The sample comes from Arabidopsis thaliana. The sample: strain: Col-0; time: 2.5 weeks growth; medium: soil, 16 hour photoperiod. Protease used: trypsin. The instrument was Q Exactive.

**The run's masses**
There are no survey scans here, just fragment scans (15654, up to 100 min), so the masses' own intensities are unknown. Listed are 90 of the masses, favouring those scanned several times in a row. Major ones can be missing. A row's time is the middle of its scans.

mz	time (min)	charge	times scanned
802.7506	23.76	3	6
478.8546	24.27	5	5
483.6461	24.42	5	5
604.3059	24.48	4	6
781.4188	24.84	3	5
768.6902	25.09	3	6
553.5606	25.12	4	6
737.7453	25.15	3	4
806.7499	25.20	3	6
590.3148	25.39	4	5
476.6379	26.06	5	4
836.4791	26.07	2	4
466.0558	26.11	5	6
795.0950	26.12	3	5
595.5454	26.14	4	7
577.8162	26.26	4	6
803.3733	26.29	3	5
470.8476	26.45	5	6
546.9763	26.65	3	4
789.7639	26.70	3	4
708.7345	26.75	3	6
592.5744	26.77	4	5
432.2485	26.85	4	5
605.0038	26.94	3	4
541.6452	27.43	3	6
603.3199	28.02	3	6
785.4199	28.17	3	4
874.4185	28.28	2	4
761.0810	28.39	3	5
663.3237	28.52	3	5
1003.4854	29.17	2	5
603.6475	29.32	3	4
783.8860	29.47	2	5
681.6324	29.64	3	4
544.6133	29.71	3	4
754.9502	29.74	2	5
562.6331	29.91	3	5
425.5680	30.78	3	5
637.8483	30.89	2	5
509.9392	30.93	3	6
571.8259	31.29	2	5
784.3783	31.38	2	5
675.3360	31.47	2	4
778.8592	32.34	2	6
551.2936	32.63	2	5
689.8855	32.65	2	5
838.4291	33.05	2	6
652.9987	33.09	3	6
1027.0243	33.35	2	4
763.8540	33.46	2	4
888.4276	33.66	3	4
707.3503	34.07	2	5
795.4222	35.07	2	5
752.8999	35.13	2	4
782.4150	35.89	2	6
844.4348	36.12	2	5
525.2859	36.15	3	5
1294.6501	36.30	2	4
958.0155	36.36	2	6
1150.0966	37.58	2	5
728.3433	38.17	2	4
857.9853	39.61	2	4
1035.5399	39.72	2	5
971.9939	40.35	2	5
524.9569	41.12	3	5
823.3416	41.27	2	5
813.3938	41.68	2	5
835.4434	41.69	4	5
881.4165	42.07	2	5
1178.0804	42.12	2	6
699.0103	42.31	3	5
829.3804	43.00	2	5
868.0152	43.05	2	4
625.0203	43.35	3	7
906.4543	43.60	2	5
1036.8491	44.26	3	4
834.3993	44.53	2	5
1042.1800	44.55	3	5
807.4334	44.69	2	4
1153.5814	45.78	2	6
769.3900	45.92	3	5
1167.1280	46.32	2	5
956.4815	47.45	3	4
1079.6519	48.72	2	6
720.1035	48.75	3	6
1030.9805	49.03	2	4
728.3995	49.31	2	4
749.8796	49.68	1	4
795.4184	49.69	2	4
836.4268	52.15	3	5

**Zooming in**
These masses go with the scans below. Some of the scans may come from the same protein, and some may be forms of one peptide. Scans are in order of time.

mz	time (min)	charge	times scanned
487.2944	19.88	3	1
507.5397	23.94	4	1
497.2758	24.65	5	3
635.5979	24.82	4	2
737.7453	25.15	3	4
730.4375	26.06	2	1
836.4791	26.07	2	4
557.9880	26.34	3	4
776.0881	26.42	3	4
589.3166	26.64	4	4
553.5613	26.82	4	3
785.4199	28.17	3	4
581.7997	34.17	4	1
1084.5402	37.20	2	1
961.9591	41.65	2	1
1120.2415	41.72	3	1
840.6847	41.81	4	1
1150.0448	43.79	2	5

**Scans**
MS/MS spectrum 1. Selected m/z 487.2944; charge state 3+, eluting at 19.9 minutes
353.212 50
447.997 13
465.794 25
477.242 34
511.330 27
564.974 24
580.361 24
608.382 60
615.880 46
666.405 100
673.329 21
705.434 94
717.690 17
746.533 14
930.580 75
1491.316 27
Peak labels:
* 511.330 = y5
* 608.382 = y6
* 705.434 = y7
* 353.212 = y7^2+
* 930.580 = y9
* 465.794 = y9^2+
* 580.361 = y11^2+
* 615.880 = y12^2+
* 666.405 = y13^2+
Peptide: GATATKPKPPPIGPK (confident)
Source protein: Photosystem I reaction center subunit IV A, chloroplastic (PSAE1, Q9S831)

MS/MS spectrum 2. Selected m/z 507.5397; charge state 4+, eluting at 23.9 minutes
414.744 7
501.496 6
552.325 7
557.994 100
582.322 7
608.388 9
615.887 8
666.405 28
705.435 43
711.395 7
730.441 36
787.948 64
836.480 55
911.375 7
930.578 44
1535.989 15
Against scan 1, the neutral mass is about 567.27 Da heavier. Shared peaks include scan 1's y6, y7, y9, y12^2+ and y13^2+.
Peak labels:
* 608.388 = y6
* 705.435 = y7
* 930.578 = y9
* 615.887 = y12^2+
* 666.405 = y13^2+
* 730.441 = y15^2+
* 787.948 = y16^2+
* 836.480 = y17^2+
* 557.994 = y17^3+
Peptide: AAAAAPDGATATKPKPPPIGPK (probable)
Source protein: Photosystem I reaction center subunit IV A, chloroplastic (PSAE1, Q9S831)

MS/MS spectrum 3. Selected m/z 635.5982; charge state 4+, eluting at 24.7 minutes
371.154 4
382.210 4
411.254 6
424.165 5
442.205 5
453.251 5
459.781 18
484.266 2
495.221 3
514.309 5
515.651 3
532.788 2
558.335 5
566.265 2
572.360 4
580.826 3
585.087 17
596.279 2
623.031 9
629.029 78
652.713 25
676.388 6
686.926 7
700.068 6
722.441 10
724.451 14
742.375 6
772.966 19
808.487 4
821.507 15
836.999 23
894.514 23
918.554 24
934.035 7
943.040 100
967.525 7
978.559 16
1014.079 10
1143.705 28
Peak labels:
* 514.309 = y4
* 724.451 = y6
* 821.507 = y7
* 411.254 = y7^2+
* 918.554 = y8
* 459.781 = y8^2+
* 1143.705 = y10
* 572.360 = y10^2+
* 686.926 = y12^2+
* 722.441 = y13^2+
* 772.966 = y14^2+
* 515.651 = y14^3+
* 808.487 = y15^2+
* 836.999 = y16^2+
* 558.335 = y16^3+
* 894.514 = y17^2+
* 943.040 = y18^2+
* 629.029 = y18^3+
* 978.559 = y19^2+
* 652.713 = y19^3+
* 1014.079 = y20^2+
* 676.388 = y20^3+
* 700.068 = y21^3+
* 585.087 = y24^4+
* 371.154 = b4
* 934.035 = y18-H2O^2+
* 495.221 = b6-H2O
* 566.265 = b7-H2O
* 382.210 = internal-PAAAA
Peptide: DSPAAAAAPDGATATKPKPPPIGPK[Carbamidomethyl]R (likely)
Source protein: Photosystem I reaction center subunit IV A, chloroplastic (PSAE1, Q9S831), if the peptide is right

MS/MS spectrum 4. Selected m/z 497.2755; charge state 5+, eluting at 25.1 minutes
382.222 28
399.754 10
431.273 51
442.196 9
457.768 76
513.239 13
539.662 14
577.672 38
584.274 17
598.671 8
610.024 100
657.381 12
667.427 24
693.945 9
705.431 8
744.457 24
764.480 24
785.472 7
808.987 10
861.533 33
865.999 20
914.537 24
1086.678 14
Peak labels:
* 667.427 = y6
* 764.480 = y7
* 861.533 = y8
* 431.273 = y8^2+
* 1086.678 = y10
* 693.945 = y13^2+
* 744.457 = y14^2+
* 865.999 = y17^2+
* 577.672 = y17^3+
* 914.537 = y18^2+
* 610.024 = y18^3+
* 657.381 = y20^3+
* 442.196 = b5
* 513.239 = b6
* 584.274 = b7
Peptide: DSPAAAAAPDGATATKPKPPPIGPKR (probable)
Source protein: Photosystem I reaction center subunit IV A, chloroplastic (PSAE1, Q9S831)

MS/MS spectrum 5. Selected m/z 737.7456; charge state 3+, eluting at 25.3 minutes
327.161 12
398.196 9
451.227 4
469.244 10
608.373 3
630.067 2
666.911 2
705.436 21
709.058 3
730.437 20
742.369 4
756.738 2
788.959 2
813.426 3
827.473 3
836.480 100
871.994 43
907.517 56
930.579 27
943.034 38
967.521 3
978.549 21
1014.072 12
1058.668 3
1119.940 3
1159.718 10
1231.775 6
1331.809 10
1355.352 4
Against scan 2, the neutral mass is about 184.09 Da heavier. The peaks in common include that scan's y7, y9, y15^2+ and y17^2+.
Peak labels:
* 608.373 = y6
* 705.436 = y7
* 930.579 = y9
* 1058.668 = y10
* 1159.718 = y11
* 1331.809 = y13
* 730.437 = y15^2+
* 836.480 = y17^2+
* 871.994 = y18^2+
* 907.517 = y19^2+
* 943.034 = y20^2+
* 978.549 = y21^2+
* 1014.072 = y22^2+
* 327.161 = b4
* 398.196 = b5
* 469.244 = b6
* 827.473 = y17-H2O^2+
* 451.227 = b6-H2O
Peptide: SPAAAAAPDGATATKPKPPPIGPK (confident)
Source protein: Photosystem I reaction center subunit IV A, chloroplastic (PSAE1, Q9S831)

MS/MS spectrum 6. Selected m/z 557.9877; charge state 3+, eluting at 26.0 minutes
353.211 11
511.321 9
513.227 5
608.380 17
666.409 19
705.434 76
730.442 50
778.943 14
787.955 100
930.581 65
Compared with scan 1, this peptide measures about 212.08 Da heavier. Recurring here: scan 1's y5, y6, y7, y9 and y13^2+.
Peak labels:
* 511.321 = y5
* 608.380 = y6
* 705.434 = y7
* 930.581 = y9
* 666.409 = y13^2+
* 730.442 = y15^2+
* 787.955 = y16^2+
* 513.227 = b6
* 778.943 = y16-H2O^2+
Peptide: PDGATATKPKPPPIGPK (confident)
Source protein: Photosystem I reaction center subunit IV A, chloroplastic (PSAE1, Q9S831)

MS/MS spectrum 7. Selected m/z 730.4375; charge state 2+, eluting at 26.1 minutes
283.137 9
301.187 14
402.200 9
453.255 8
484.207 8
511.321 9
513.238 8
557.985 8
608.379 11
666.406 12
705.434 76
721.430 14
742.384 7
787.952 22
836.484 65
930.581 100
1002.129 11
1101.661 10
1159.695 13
Same neutral mass as scan 1, in a different charge state, but 6 min later. Recurring here: scan 1's y5, y6, y7, y9 and y13^2+.
Peak labels:
* 301.187 = y3
* 511.321 = y5
* 608.379 = y6
* 705.434 = y7
* 930.581 = y9
* 666.406 = y13^2+
* 402.200 = b5
* 1159.695 = b12
* 283.137 = b4-H2O
* 721.430 = parent-H2O^2+
Peptide: GATATKPKPPPIGPK (confident)
Source protein: Photosystem I reaction center subunit IV A, chloroplastic (PSAE1, Q9S831)

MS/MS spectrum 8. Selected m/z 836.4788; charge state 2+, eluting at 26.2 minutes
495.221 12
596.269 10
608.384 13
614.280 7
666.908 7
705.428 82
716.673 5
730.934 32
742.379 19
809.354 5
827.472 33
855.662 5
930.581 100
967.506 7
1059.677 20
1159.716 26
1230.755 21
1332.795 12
The same neutral mass as scan 6, at another charge and at about the same time. The peaks in common include scan 6's y6, y7 and y9.
Peak labels:
* 608.384 = y6
* 705.428 = y7
* 930.581 = y9
* 1159.716 = y11
* 1230.755 = y12
* 614.280 = b7
* 742.379 = b8
* 967.506 = b10
* 495.221 = b6-H2O
* 596.269 = b7-H2O
* 827.472 = parent-H2O^2+
Peptide: PDGATATKPKPPPIGPK (probable)
Source protein: Photosystem I reaction center subunit IV A, chloroplastic (PSAE1, Q9S831)

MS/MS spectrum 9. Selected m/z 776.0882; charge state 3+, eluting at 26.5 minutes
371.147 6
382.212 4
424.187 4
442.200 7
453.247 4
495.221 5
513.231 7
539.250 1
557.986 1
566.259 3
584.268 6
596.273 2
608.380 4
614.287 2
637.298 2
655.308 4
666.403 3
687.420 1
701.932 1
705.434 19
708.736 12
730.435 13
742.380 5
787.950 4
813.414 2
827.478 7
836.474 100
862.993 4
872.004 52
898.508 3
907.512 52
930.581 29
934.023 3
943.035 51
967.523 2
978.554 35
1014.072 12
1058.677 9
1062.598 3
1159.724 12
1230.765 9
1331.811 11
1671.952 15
Relative to scan 5, the neutral mass is about 115.03 Da heavier. Recurring here: scan 5's y13, y15^2+, y17^2+, y18^2+, y19^2+, y20^2+, y21^2+ and y22^2+. Shifted by that mass: that scan's b4 to 442.200 (b5 here), b5 to 513.231 (b6 here), b6 to 584.268 (b7 here).
Peak labels:
* 608.380 = y6
* 705.434 = y7
* 930.581 = y9
* 1058.677 = y10
* 1159.724 = y11
* 1230.765 = y12
* 1331.811 = y13
* 666.403 = y13^2+
* 701.932 = y14^2+
* 730.435 = y15^2+
* 787.950 = y16^2+
* 1671.952 = y17
* 836.474 = y17^2+
* 872.004 = y18^2+
* 907.512 = y19^2+
* 943.035 = y20^2+
* 978.554 = y21^2+
* 1014.072 = y22^2+
* 1062.598 = y23^2+
* 708.736 = y23^3+
* 442.200 = b5
* 513.231 = b6
* 584.268 = b7
* 655.308 = b8
* 827.478 = y17-H2O^2+
* 862.993 = y18-H2O^2+
* 898.508 = y19-H2O^2+
* 934.023 = y20-H2O^2+
* 424.187 = b5-H2O
* 495.221 = b6-H2O
* 566.259 = b7-H2O
* 637.298 = b8-H2O
* 382.212 = internal-PAAAA
* 453.247 = internal-PAAAAA
Peptide: DSPAAAAAPDGATATKPKPPPIGPK (confident)
Source protein: Photosystem I reaction center subunit IV A, chloroplastic (PSAE1, Q9S831)

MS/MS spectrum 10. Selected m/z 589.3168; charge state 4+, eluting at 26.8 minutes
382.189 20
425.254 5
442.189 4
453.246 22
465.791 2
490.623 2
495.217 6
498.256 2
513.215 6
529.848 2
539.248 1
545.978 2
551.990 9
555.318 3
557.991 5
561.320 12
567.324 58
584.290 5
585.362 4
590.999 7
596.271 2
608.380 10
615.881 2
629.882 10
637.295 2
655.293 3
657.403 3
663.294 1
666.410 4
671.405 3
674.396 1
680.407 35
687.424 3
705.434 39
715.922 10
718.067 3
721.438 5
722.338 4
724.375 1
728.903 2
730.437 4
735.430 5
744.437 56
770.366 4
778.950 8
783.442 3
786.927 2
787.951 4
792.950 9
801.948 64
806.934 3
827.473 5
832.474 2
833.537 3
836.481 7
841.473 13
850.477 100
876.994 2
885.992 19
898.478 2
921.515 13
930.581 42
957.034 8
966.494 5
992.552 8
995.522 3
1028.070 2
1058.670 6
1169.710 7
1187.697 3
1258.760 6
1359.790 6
Against scan 9, the neutral mass is about 28.00 Da heavier. The peaks in common include that scan's b5, y6, y7, y9 and y10. Moved by the same mass, divided by the ion's charge: scan 9's y12 to 1258.760, y13 to 1359.790, y13^2+ to 680.407, y14^2+ to 715.922, y15^2+ to 744.437.
Peak labels:
* 608.380 = y6
* 705.434 = y7
* 833.537 = y8
* 930.581 = y9
* 465.791 = y9^2+
* 1058.670 = y10
* 529.848 = y10^2+
* 1258.760 = y12
* 629.882 = y12^2+
* 1359.790 = y13
* 680.407 = y13^2+
* 715.922 = y14^2+
* 744.437 = y15^2+
* 801.948 = y16^2+
* 850.477 = y17^2+
* 567.324 = y17^3+
* 885.992 = y18^2+
* 590.999 = y18^3+
* 921.515 = y19^2+
* 957.034 = y20^2+
* 992.552 = y21^2+
* 1028.070 = y22^2+
* 718.067 = y23^3+
* 442.189 = b5
* 1169.710 = y11-H2O
* 585.362 = y11-H2O^2+
* 671.405 = y13-H2O^2+
* 735.430 = y15-H2O^2+
* 792.950 = y16-H2O^2+
* 841.473 = y17-H2O^2+
* 876.994 = y18-H2O^2+
* 495.217 = b6-H2O
* 637.295 = b8-H2O
* 453.246 = internal-PAAAAA
Peptide: DSPAAAAAPDGATAT[Formyl]KPKPPPIGPK (probable)
Source protein: Photosystem I reaction center subunit IV A, chloroplastic (PSAE1, Q9S831)

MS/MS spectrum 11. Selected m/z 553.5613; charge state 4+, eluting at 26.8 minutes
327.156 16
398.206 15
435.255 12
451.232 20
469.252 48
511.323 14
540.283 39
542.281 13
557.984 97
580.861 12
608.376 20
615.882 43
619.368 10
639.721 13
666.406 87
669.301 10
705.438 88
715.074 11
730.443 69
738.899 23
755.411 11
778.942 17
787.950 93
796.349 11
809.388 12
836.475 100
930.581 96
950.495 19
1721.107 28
The same neutral mass as scan 5, at another charge, but 2 min later. Recurring here: scan 5's b5, y6, y7, y9, y15^2+ and y17^2+.
Peak labels:
* 511.323 = y5
* 608.376 = y6
* 705.438 = y7
* 930.581 = y9
* 615.882 = y12^2+
* 666.406 = y13^2+
* 730.443 = y15^2+
* 787.950 = y16^2+
* 836.475 = y17^2+
* 557.984 = y17^3+
* 398.206 = b5
* 540.283 = b7
* 809.388 = b10
* 778.942 = y16-H2O^2+
* 451.232 = b6-H2O
Peptide: SPAAAAAPDGATATKPKPPPIGPK (probable)
Source protein: Photosystem I reaction center subunit IV A, chloroplastic (PSAE1, Q9S831)

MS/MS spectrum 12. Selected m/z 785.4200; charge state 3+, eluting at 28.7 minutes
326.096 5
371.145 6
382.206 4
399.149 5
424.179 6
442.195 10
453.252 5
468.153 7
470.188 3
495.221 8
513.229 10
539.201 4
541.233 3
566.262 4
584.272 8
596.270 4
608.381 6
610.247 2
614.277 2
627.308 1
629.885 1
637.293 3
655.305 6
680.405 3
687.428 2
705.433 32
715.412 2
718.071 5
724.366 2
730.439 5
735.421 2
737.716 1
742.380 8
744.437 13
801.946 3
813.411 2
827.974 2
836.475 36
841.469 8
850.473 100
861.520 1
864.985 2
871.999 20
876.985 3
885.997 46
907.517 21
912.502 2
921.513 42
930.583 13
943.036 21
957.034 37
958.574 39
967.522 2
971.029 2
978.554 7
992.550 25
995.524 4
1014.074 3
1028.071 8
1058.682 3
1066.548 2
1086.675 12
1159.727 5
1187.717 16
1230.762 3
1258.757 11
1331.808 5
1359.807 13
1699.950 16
Same neutral mass as scan 10, in a different charge state, but 2 min later. A modification may sit on another residue here, which would move the fragments between the two sites. Shared peaks include that scan's y16^2+, y17^2+, y18^2+, y19^2+, y20^2+, y21^2+, y22^2+ and y23^3+.
Peak labels:
* 608.381 = y6
* 705.433 = y7
* 861.520 = y8
* 958.574 = y9
* 1086.675 = y10
* 1187.717 = y11
* 1258.757 = y12
* 629.885 = y12^2+
* 1359.807 = y13
* 680.405 = y13^2+
* 744.437 = y15^2+
* 801.946 = y16^2+
* 1699.950 = y17
* 850.473 = y17^2+
* 885.997 = y18^2+
* 921.513 = y19^2+
* 957.034 = y20^2+
* 992.550 = y21^2+
* 1028.071 = y22^2+
* 718.071 = y23^3+
* 442.195 = b5
* 513.229 = b6
* 584.272 = b7
* 655.305 = b8
* 735.421 = y15-H2O^2+
* 841.469 = y17-H2O^2+
* 876.985 = y18-H2O^2+
* 912.502 = y19-H2O^2+
* 424.179 = b5-H2O
* 495.221 = b6-H2O
* 566.262 = b7-H2O
* 637.293 = b8-H2O
* 627.308 = a8
Peptide: DSPAAAAAPDGATATKPK[Formyl]PPPIGPK (likely); DSPAAAAAPDGATATK[Formyl]PKPPPIGPK (unlikely)
These differ only in where the modification sits.
Source protein: Photosystem I reaction center subunit IV A, chloroplastic (PSAE1, Q9S831)

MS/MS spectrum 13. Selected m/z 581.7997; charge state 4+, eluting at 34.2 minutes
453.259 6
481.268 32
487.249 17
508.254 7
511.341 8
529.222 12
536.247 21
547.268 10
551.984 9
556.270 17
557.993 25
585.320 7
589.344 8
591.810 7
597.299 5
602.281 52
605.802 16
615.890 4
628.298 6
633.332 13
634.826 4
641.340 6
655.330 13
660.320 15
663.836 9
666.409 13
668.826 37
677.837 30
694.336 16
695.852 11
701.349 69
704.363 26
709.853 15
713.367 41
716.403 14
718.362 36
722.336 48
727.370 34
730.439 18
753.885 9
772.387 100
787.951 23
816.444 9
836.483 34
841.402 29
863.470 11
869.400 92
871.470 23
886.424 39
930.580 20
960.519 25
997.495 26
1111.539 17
Peak labels:
* 487.249 = y4
* 602.281 = y5
* 701.349 = y6
* 772.387 = y7
* 536.247 = b4
* 722.336 = b5
* 869.400 = b6
* 997.495 = b7
* 1111.539 = b8
* 556.270 = b8^2+
* 605.802 = b9^2+
* 677.837 = b11^2+
* 727.370 = b12^2+
* 694.336 = b18^3+
* 547.268 = b8-H2O^2+
* 597.299 = b9-NH3^2+
* 668.826 = b11-H2O^2+
* 718.362 = b12-H2O^2+
* 508.254 = a4
* 841.402 = a6
Peptide: RESYWFKNVGSVVAVDQDPK (confident)
Source protein: Photosystem I reaction center subunit IV A, chloroplastic (PSAE1, Q9S831)

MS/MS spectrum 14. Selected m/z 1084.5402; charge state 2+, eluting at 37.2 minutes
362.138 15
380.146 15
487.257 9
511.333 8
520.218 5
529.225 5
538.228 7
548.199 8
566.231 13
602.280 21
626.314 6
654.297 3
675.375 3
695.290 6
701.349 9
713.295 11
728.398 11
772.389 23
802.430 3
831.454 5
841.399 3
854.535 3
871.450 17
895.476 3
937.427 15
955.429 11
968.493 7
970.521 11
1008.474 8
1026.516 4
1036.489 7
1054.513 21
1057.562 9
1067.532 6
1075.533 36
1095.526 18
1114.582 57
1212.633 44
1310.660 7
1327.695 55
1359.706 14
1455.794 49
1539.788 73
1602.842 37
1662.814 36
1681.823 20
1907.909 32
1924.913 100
Compared with scan 13, this peptide measures about 156.10 Da lighter. The peaks in common include that scan's y4, y5, y6 and y7. Shifted by that mass: that scan's b4 to 380.146 (b3 here), b5 to 566.231 (b4 here), b6 to 713.295 (b5 here), b7 to 841.399 (b6 here), b8 to 955.429 (b7 here).
Peak labels:
* 487.257 = y4
* 602.280 = y5
* 701.349 = y6
* 772.389 = y7
* 871.450 = y8
* 970.521 = y9
* 1057.562 = y10
* 1114.582 = y11
* 1327.695 = y13
* 1455.794 = y14
* 728.398 = y14^2+
* 1602.842 = y15
* 380.146 = b3
* 566.231 = b4
* 713.295 = b5
* 841.399 = b6
* 955.429 = b7
* 1054.513 = b8
* 1681.823 = b15
* 1924.913 = b17
* 1310.660 = y13-NH3
* 362.138 = b3-H2O
* 695.290 = b5-H2O
* 937.427 = b7-H2O
* 1036.489 = b8-H2O
* 1907.909 = b17-NH3
* 1026.516 = a8
* 1075.533 = parent-H2O^2+
Peptide: ESYWFKNVGSVVAVDQDPK (confident)
Source protein: Photosystem I reaction center subunit IV A, chloroplastic (PSAE1, Q9S831)

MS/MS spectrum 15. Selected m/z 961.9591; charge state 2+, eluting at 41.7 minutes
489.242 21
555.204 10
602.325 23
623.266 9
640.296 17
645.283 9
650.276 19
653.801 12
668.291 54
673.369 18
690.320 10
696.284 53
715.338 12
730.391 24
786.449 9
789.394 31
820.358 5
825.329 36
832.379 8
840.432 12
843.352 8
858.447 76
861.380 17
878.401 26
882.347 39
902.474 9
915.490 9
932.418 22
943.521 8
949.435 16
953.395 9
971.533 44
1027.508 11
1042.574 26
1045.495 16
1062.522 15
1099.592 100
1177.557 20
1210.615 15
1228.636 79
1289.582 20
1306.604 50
Peak labels:
* 861.380 = y8
* 1045.495 = y10
* 715.338 = b7
* 878.401 = b8
* 949.435 = b9
* 1062.522 = b10
* 1177.557 = b11
* 1306.604 = b12
* 1027.508 = y10-H2O
* 932.418 = b9-NH3
* 1289.582 = b12-NH3
Peptide: ANISTNNYALDEVEEVAA (probable)
Source protein: Photosystem I reaction center subunit IV A, chloroplastic (PSAE1, Q9S831)

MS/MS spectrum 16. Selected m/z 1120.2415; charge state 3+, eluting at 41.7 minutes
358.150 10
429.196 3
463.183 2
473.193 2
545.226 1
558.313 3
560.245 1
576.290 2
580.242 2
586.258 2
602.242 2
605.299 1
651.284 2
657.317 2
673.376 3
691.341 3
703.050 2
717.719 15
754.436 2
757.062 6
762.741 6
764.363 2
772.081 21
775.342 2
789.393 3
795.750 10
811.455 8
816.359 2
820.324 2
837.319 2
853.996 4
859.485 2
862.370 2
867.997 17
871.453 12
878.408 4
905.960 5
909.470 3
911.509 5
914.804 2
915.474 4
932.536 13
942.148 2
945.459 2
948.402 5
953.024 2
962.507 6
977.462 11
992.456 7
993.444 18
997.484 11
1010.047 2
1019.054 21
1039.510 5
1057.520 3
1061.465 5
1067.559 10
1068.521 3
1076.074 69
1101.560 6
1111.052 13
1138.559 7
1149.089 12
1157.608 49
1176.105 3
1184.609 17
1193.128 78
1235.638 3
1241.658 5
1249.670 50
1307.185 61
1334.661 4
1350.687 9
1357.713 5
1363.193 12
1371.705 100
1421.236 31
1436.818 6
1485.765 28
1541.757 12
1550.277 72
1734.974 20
Peak labels:
* 932.536 = b8
* 1436.818 = b12
* 754.436 = b13^2+
* 811.455 = b14^2+
* 1734.974 = b15
* 867.997 = b15^2+
* 911.509 = b16^2+
* 1019.054 = b18^2+
* 1076.074 = b19^2+
* 1157.608 = b20^2+
* 1193.128 = b21^2+
* 1249.670 = b22^2+
* 1307.185 = b23^2+
* 1371.705 = b24^2+
* 1421.236 = b25^2+
* 1485.765 = b26^2+
* 1550.277 = b27^2+
* 859.485 = b15-NH3^2+
* 953.024 = b17-H2O^2+
* 1010.047 = b18-H2O^2+
* 1067.559 = b19-NH3^2+
* 1149.089 = b20-NH3^2+
* 1184.609 = b21-NH3^2+
* 1363.193 = b24-NH3^2+
* 1541.757 = b27-NH3^2+
* 473.193 = internal-DEVE
Peptide: YPVVVRFAKVNYANISTNNYALDEVEEVAA (confident)
Source protein: Photosystem I reaction center subunit IV A, chloroplastic (PSAE1, Q9S831)

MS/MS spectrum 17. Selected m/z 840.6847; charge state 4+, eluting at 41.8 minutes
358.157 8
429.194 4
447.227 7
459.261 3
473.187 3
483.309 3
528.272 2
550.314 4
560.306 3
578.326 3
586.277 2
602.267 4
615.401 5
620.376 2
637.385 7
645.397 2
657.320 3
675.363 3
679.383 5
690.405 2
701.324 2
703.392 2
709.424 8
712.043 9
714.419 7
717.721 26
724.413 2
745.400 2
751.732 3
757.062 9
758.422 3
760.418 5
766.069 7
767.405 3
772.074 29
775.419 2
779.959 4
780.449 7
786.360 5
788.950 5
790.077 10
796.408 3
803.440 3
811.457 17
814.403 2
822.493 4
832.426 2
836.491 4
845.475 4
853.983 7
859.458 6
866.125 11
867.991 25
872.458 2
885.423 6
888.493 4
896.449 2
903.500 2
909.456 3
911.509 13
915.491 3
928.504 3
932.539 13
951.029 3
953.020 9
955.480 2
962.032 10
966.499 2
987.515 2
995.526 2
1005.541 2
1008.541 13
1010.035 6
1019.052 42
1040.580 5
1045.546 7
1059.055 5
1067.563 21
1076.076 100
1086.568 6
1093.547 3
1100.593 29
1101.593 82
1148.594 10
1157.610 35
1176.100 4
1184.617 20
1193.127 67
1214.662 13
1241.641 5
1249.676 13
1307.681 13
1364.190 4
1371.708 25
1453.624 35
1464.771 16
Peak labels:
* 459.261 = b4
* 932.539 = b8
* 637.385 = b11^2+
* 811.457 = b14^2+
* 867.991 = b15^2+
* 911.509 = b16^2+
* 962.032 = b17^2+
* 1019.052 = b18^2+
* 1076.076 = b19^2+
* 717.721 = b19^3+
* 1157.610 = b20^2+
* 772.074 = b20^3+
* 1193.127 = b21^2+
* 1249.676 = b22^2+
* 1371.708 = b24^2+
* 953.020 = b17-H2O^2+
* 1067.563 = b19-NH3^2+
* 1148.594 = b20-H2O^2+
* 1184.617 = b21-NH3^2+
* 473.187 = internal-DEVE
Peptide: YPVVVRFAKVNYANISTNNYALDEVEEVAA via the M+1 peak (probable)
Source protein: Photosystem I reaction center subunit IV A, chloroplastic (PSAE1, Q9S831)

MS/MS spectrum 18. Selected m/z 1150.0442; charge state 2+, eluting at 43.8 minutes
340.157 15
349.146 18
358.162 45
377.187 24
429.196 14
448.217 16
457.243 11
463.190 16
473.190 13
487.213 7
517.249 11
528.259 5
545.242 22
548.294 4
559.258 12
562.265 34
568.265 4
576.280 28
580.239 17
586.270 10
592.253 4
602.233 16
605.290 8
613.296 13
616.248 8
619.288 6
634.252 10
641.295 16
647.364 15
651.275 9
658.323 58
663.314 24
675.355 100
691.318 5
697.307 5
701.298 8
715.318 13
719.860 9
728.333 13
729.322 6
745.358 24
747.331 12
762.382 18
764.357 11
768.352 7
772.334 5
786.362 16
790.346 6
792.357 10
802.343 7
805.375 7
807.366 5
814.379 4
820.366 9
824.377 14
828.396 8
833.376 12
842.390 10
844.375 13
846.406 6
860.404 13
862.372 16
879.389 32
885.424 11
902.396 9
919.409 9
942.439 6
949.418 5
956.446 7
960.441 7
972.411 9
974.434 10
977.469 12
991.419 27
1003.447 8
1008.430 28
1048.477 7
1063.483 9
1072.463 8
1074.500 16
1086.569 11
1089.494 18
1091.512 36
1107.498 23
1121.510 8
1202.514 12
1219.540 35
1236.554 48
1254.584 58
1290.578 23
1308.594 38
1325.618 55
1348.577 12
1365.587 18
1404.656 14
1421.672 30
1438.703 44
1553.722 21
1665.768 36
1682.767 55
Against scan 15, this peptide measures about 376.17 Da heavier. Moved by the same mass: that scan's b7 to 1091.512 (b10 here), b8 to 1254.584 (b11 here), b9 to 1325.618 (b12 here), b10 to 1438.703 (b13 here), b11 to 1553.722 (b14 here).
Peak labels:
* 377.187 = b3
* 448.217 = b4
* 562.265 = b5
* 675.355 = b6
* 762.382 = b7
* 977.469 = b9
* 1091.512 = b10
* 1254.584 = b11
* 1325.618 = b12
* 1438.703 = b13
* 1553.722 = b14
* 1682.767 = b15
* 728.333 = y7-H2O
* 956.446 = y9-H2O
* 545.242 = b5-NH3
* 658.323 = b6-NH3
* 745.358 = b7-NH3
* 846.406 = b8-NH3
* 960.441 = b9-NH3
* 1074.500 = b10-NH3
* 1236.554 = b11-H2O
* 1308.594 = b12-NH3
* 1421.672 = b13-NH3
* 1665.768 = b15-NH3
* 358.162 = internal-LDE
* 473.190 = internal-DEVE
Peptide: VNYANISTNNYALDEVEEVAA (confident)
Source protein: Photosystem I reaction center subunit IV A, chloroplastic (PSAE1, Q9S831)

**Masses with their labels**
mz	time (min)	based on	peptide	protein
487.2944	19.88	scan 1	GATATKPKPPPIGPK	PSAE1
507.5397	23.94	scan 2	AAAAAPDGATATKPKPPPIGPK	PSAE1
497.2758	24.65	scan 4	DSPAAAAAPDGATATKPKPPPIGPKR	PSAE1
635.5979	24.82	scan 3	DSPAAAAAPDGATATKPKPPPIGPK[Carbamidomethyl]R (uncertain)	PSAE1, if the peptide is right
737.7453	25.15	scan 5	SPAAAAAPDGATATKPKPPPIGPK	PSAE1
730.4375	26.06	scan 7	GATATKPKPPPIGPK	PSAE1
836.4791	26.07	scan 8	PDGATATKPKPPPIGPK	PSAE1
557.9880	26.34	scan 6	PDGATATKPKPPPIGPK	PSAE1
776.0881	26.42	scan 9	DSPAAAAAPDGATATKPKPPPIGPK	PSAE1
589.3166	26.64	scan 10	DSPAAAAAPDGATAT[Formyl]KPKPPPIGPK	PSAE1
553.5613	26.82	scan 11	SPAAAAAPDGATATKPKPPPIGPK	PSAE1
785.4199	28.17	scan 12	DSPAAAAAPDGATATKPK[Formyl]PPPIGPK (site uncertain)	PSAE1
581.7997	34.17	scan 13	RESYWFKNVGSVVAVDQDPK	PSAE1
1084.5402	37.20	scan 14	ESYWFKNVGSVVAVDQDPK	PSAE1
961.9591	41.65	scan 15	ANISTNNYALDEVEEVAA	PSAE1
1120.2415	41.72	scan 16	YPVVVRFAKVNYANISTNNYALDEVEEVAA	PSAE1
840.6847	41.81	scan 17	YPVVVRFAKVNYANISTNNYALDEVEEVAA via the M+1 peak	PSAE1
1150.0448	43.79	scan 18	VNYANISTNNYALDEVEEVAA	PSAE1

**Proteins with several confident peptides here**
- Scans 1, 2, 4, 5, 6, 7, 8, 9, 10, 11, 12, 13, 14, 15, 16, 17 and 18: 11 peptides of Photosystem I reaction center subunit IV A, chloroplastic (PSAE1, Q9S831). These scans cover residues 58-83, 92-111 and 114-143 of its 143 residues. Scan 3 may belong here too.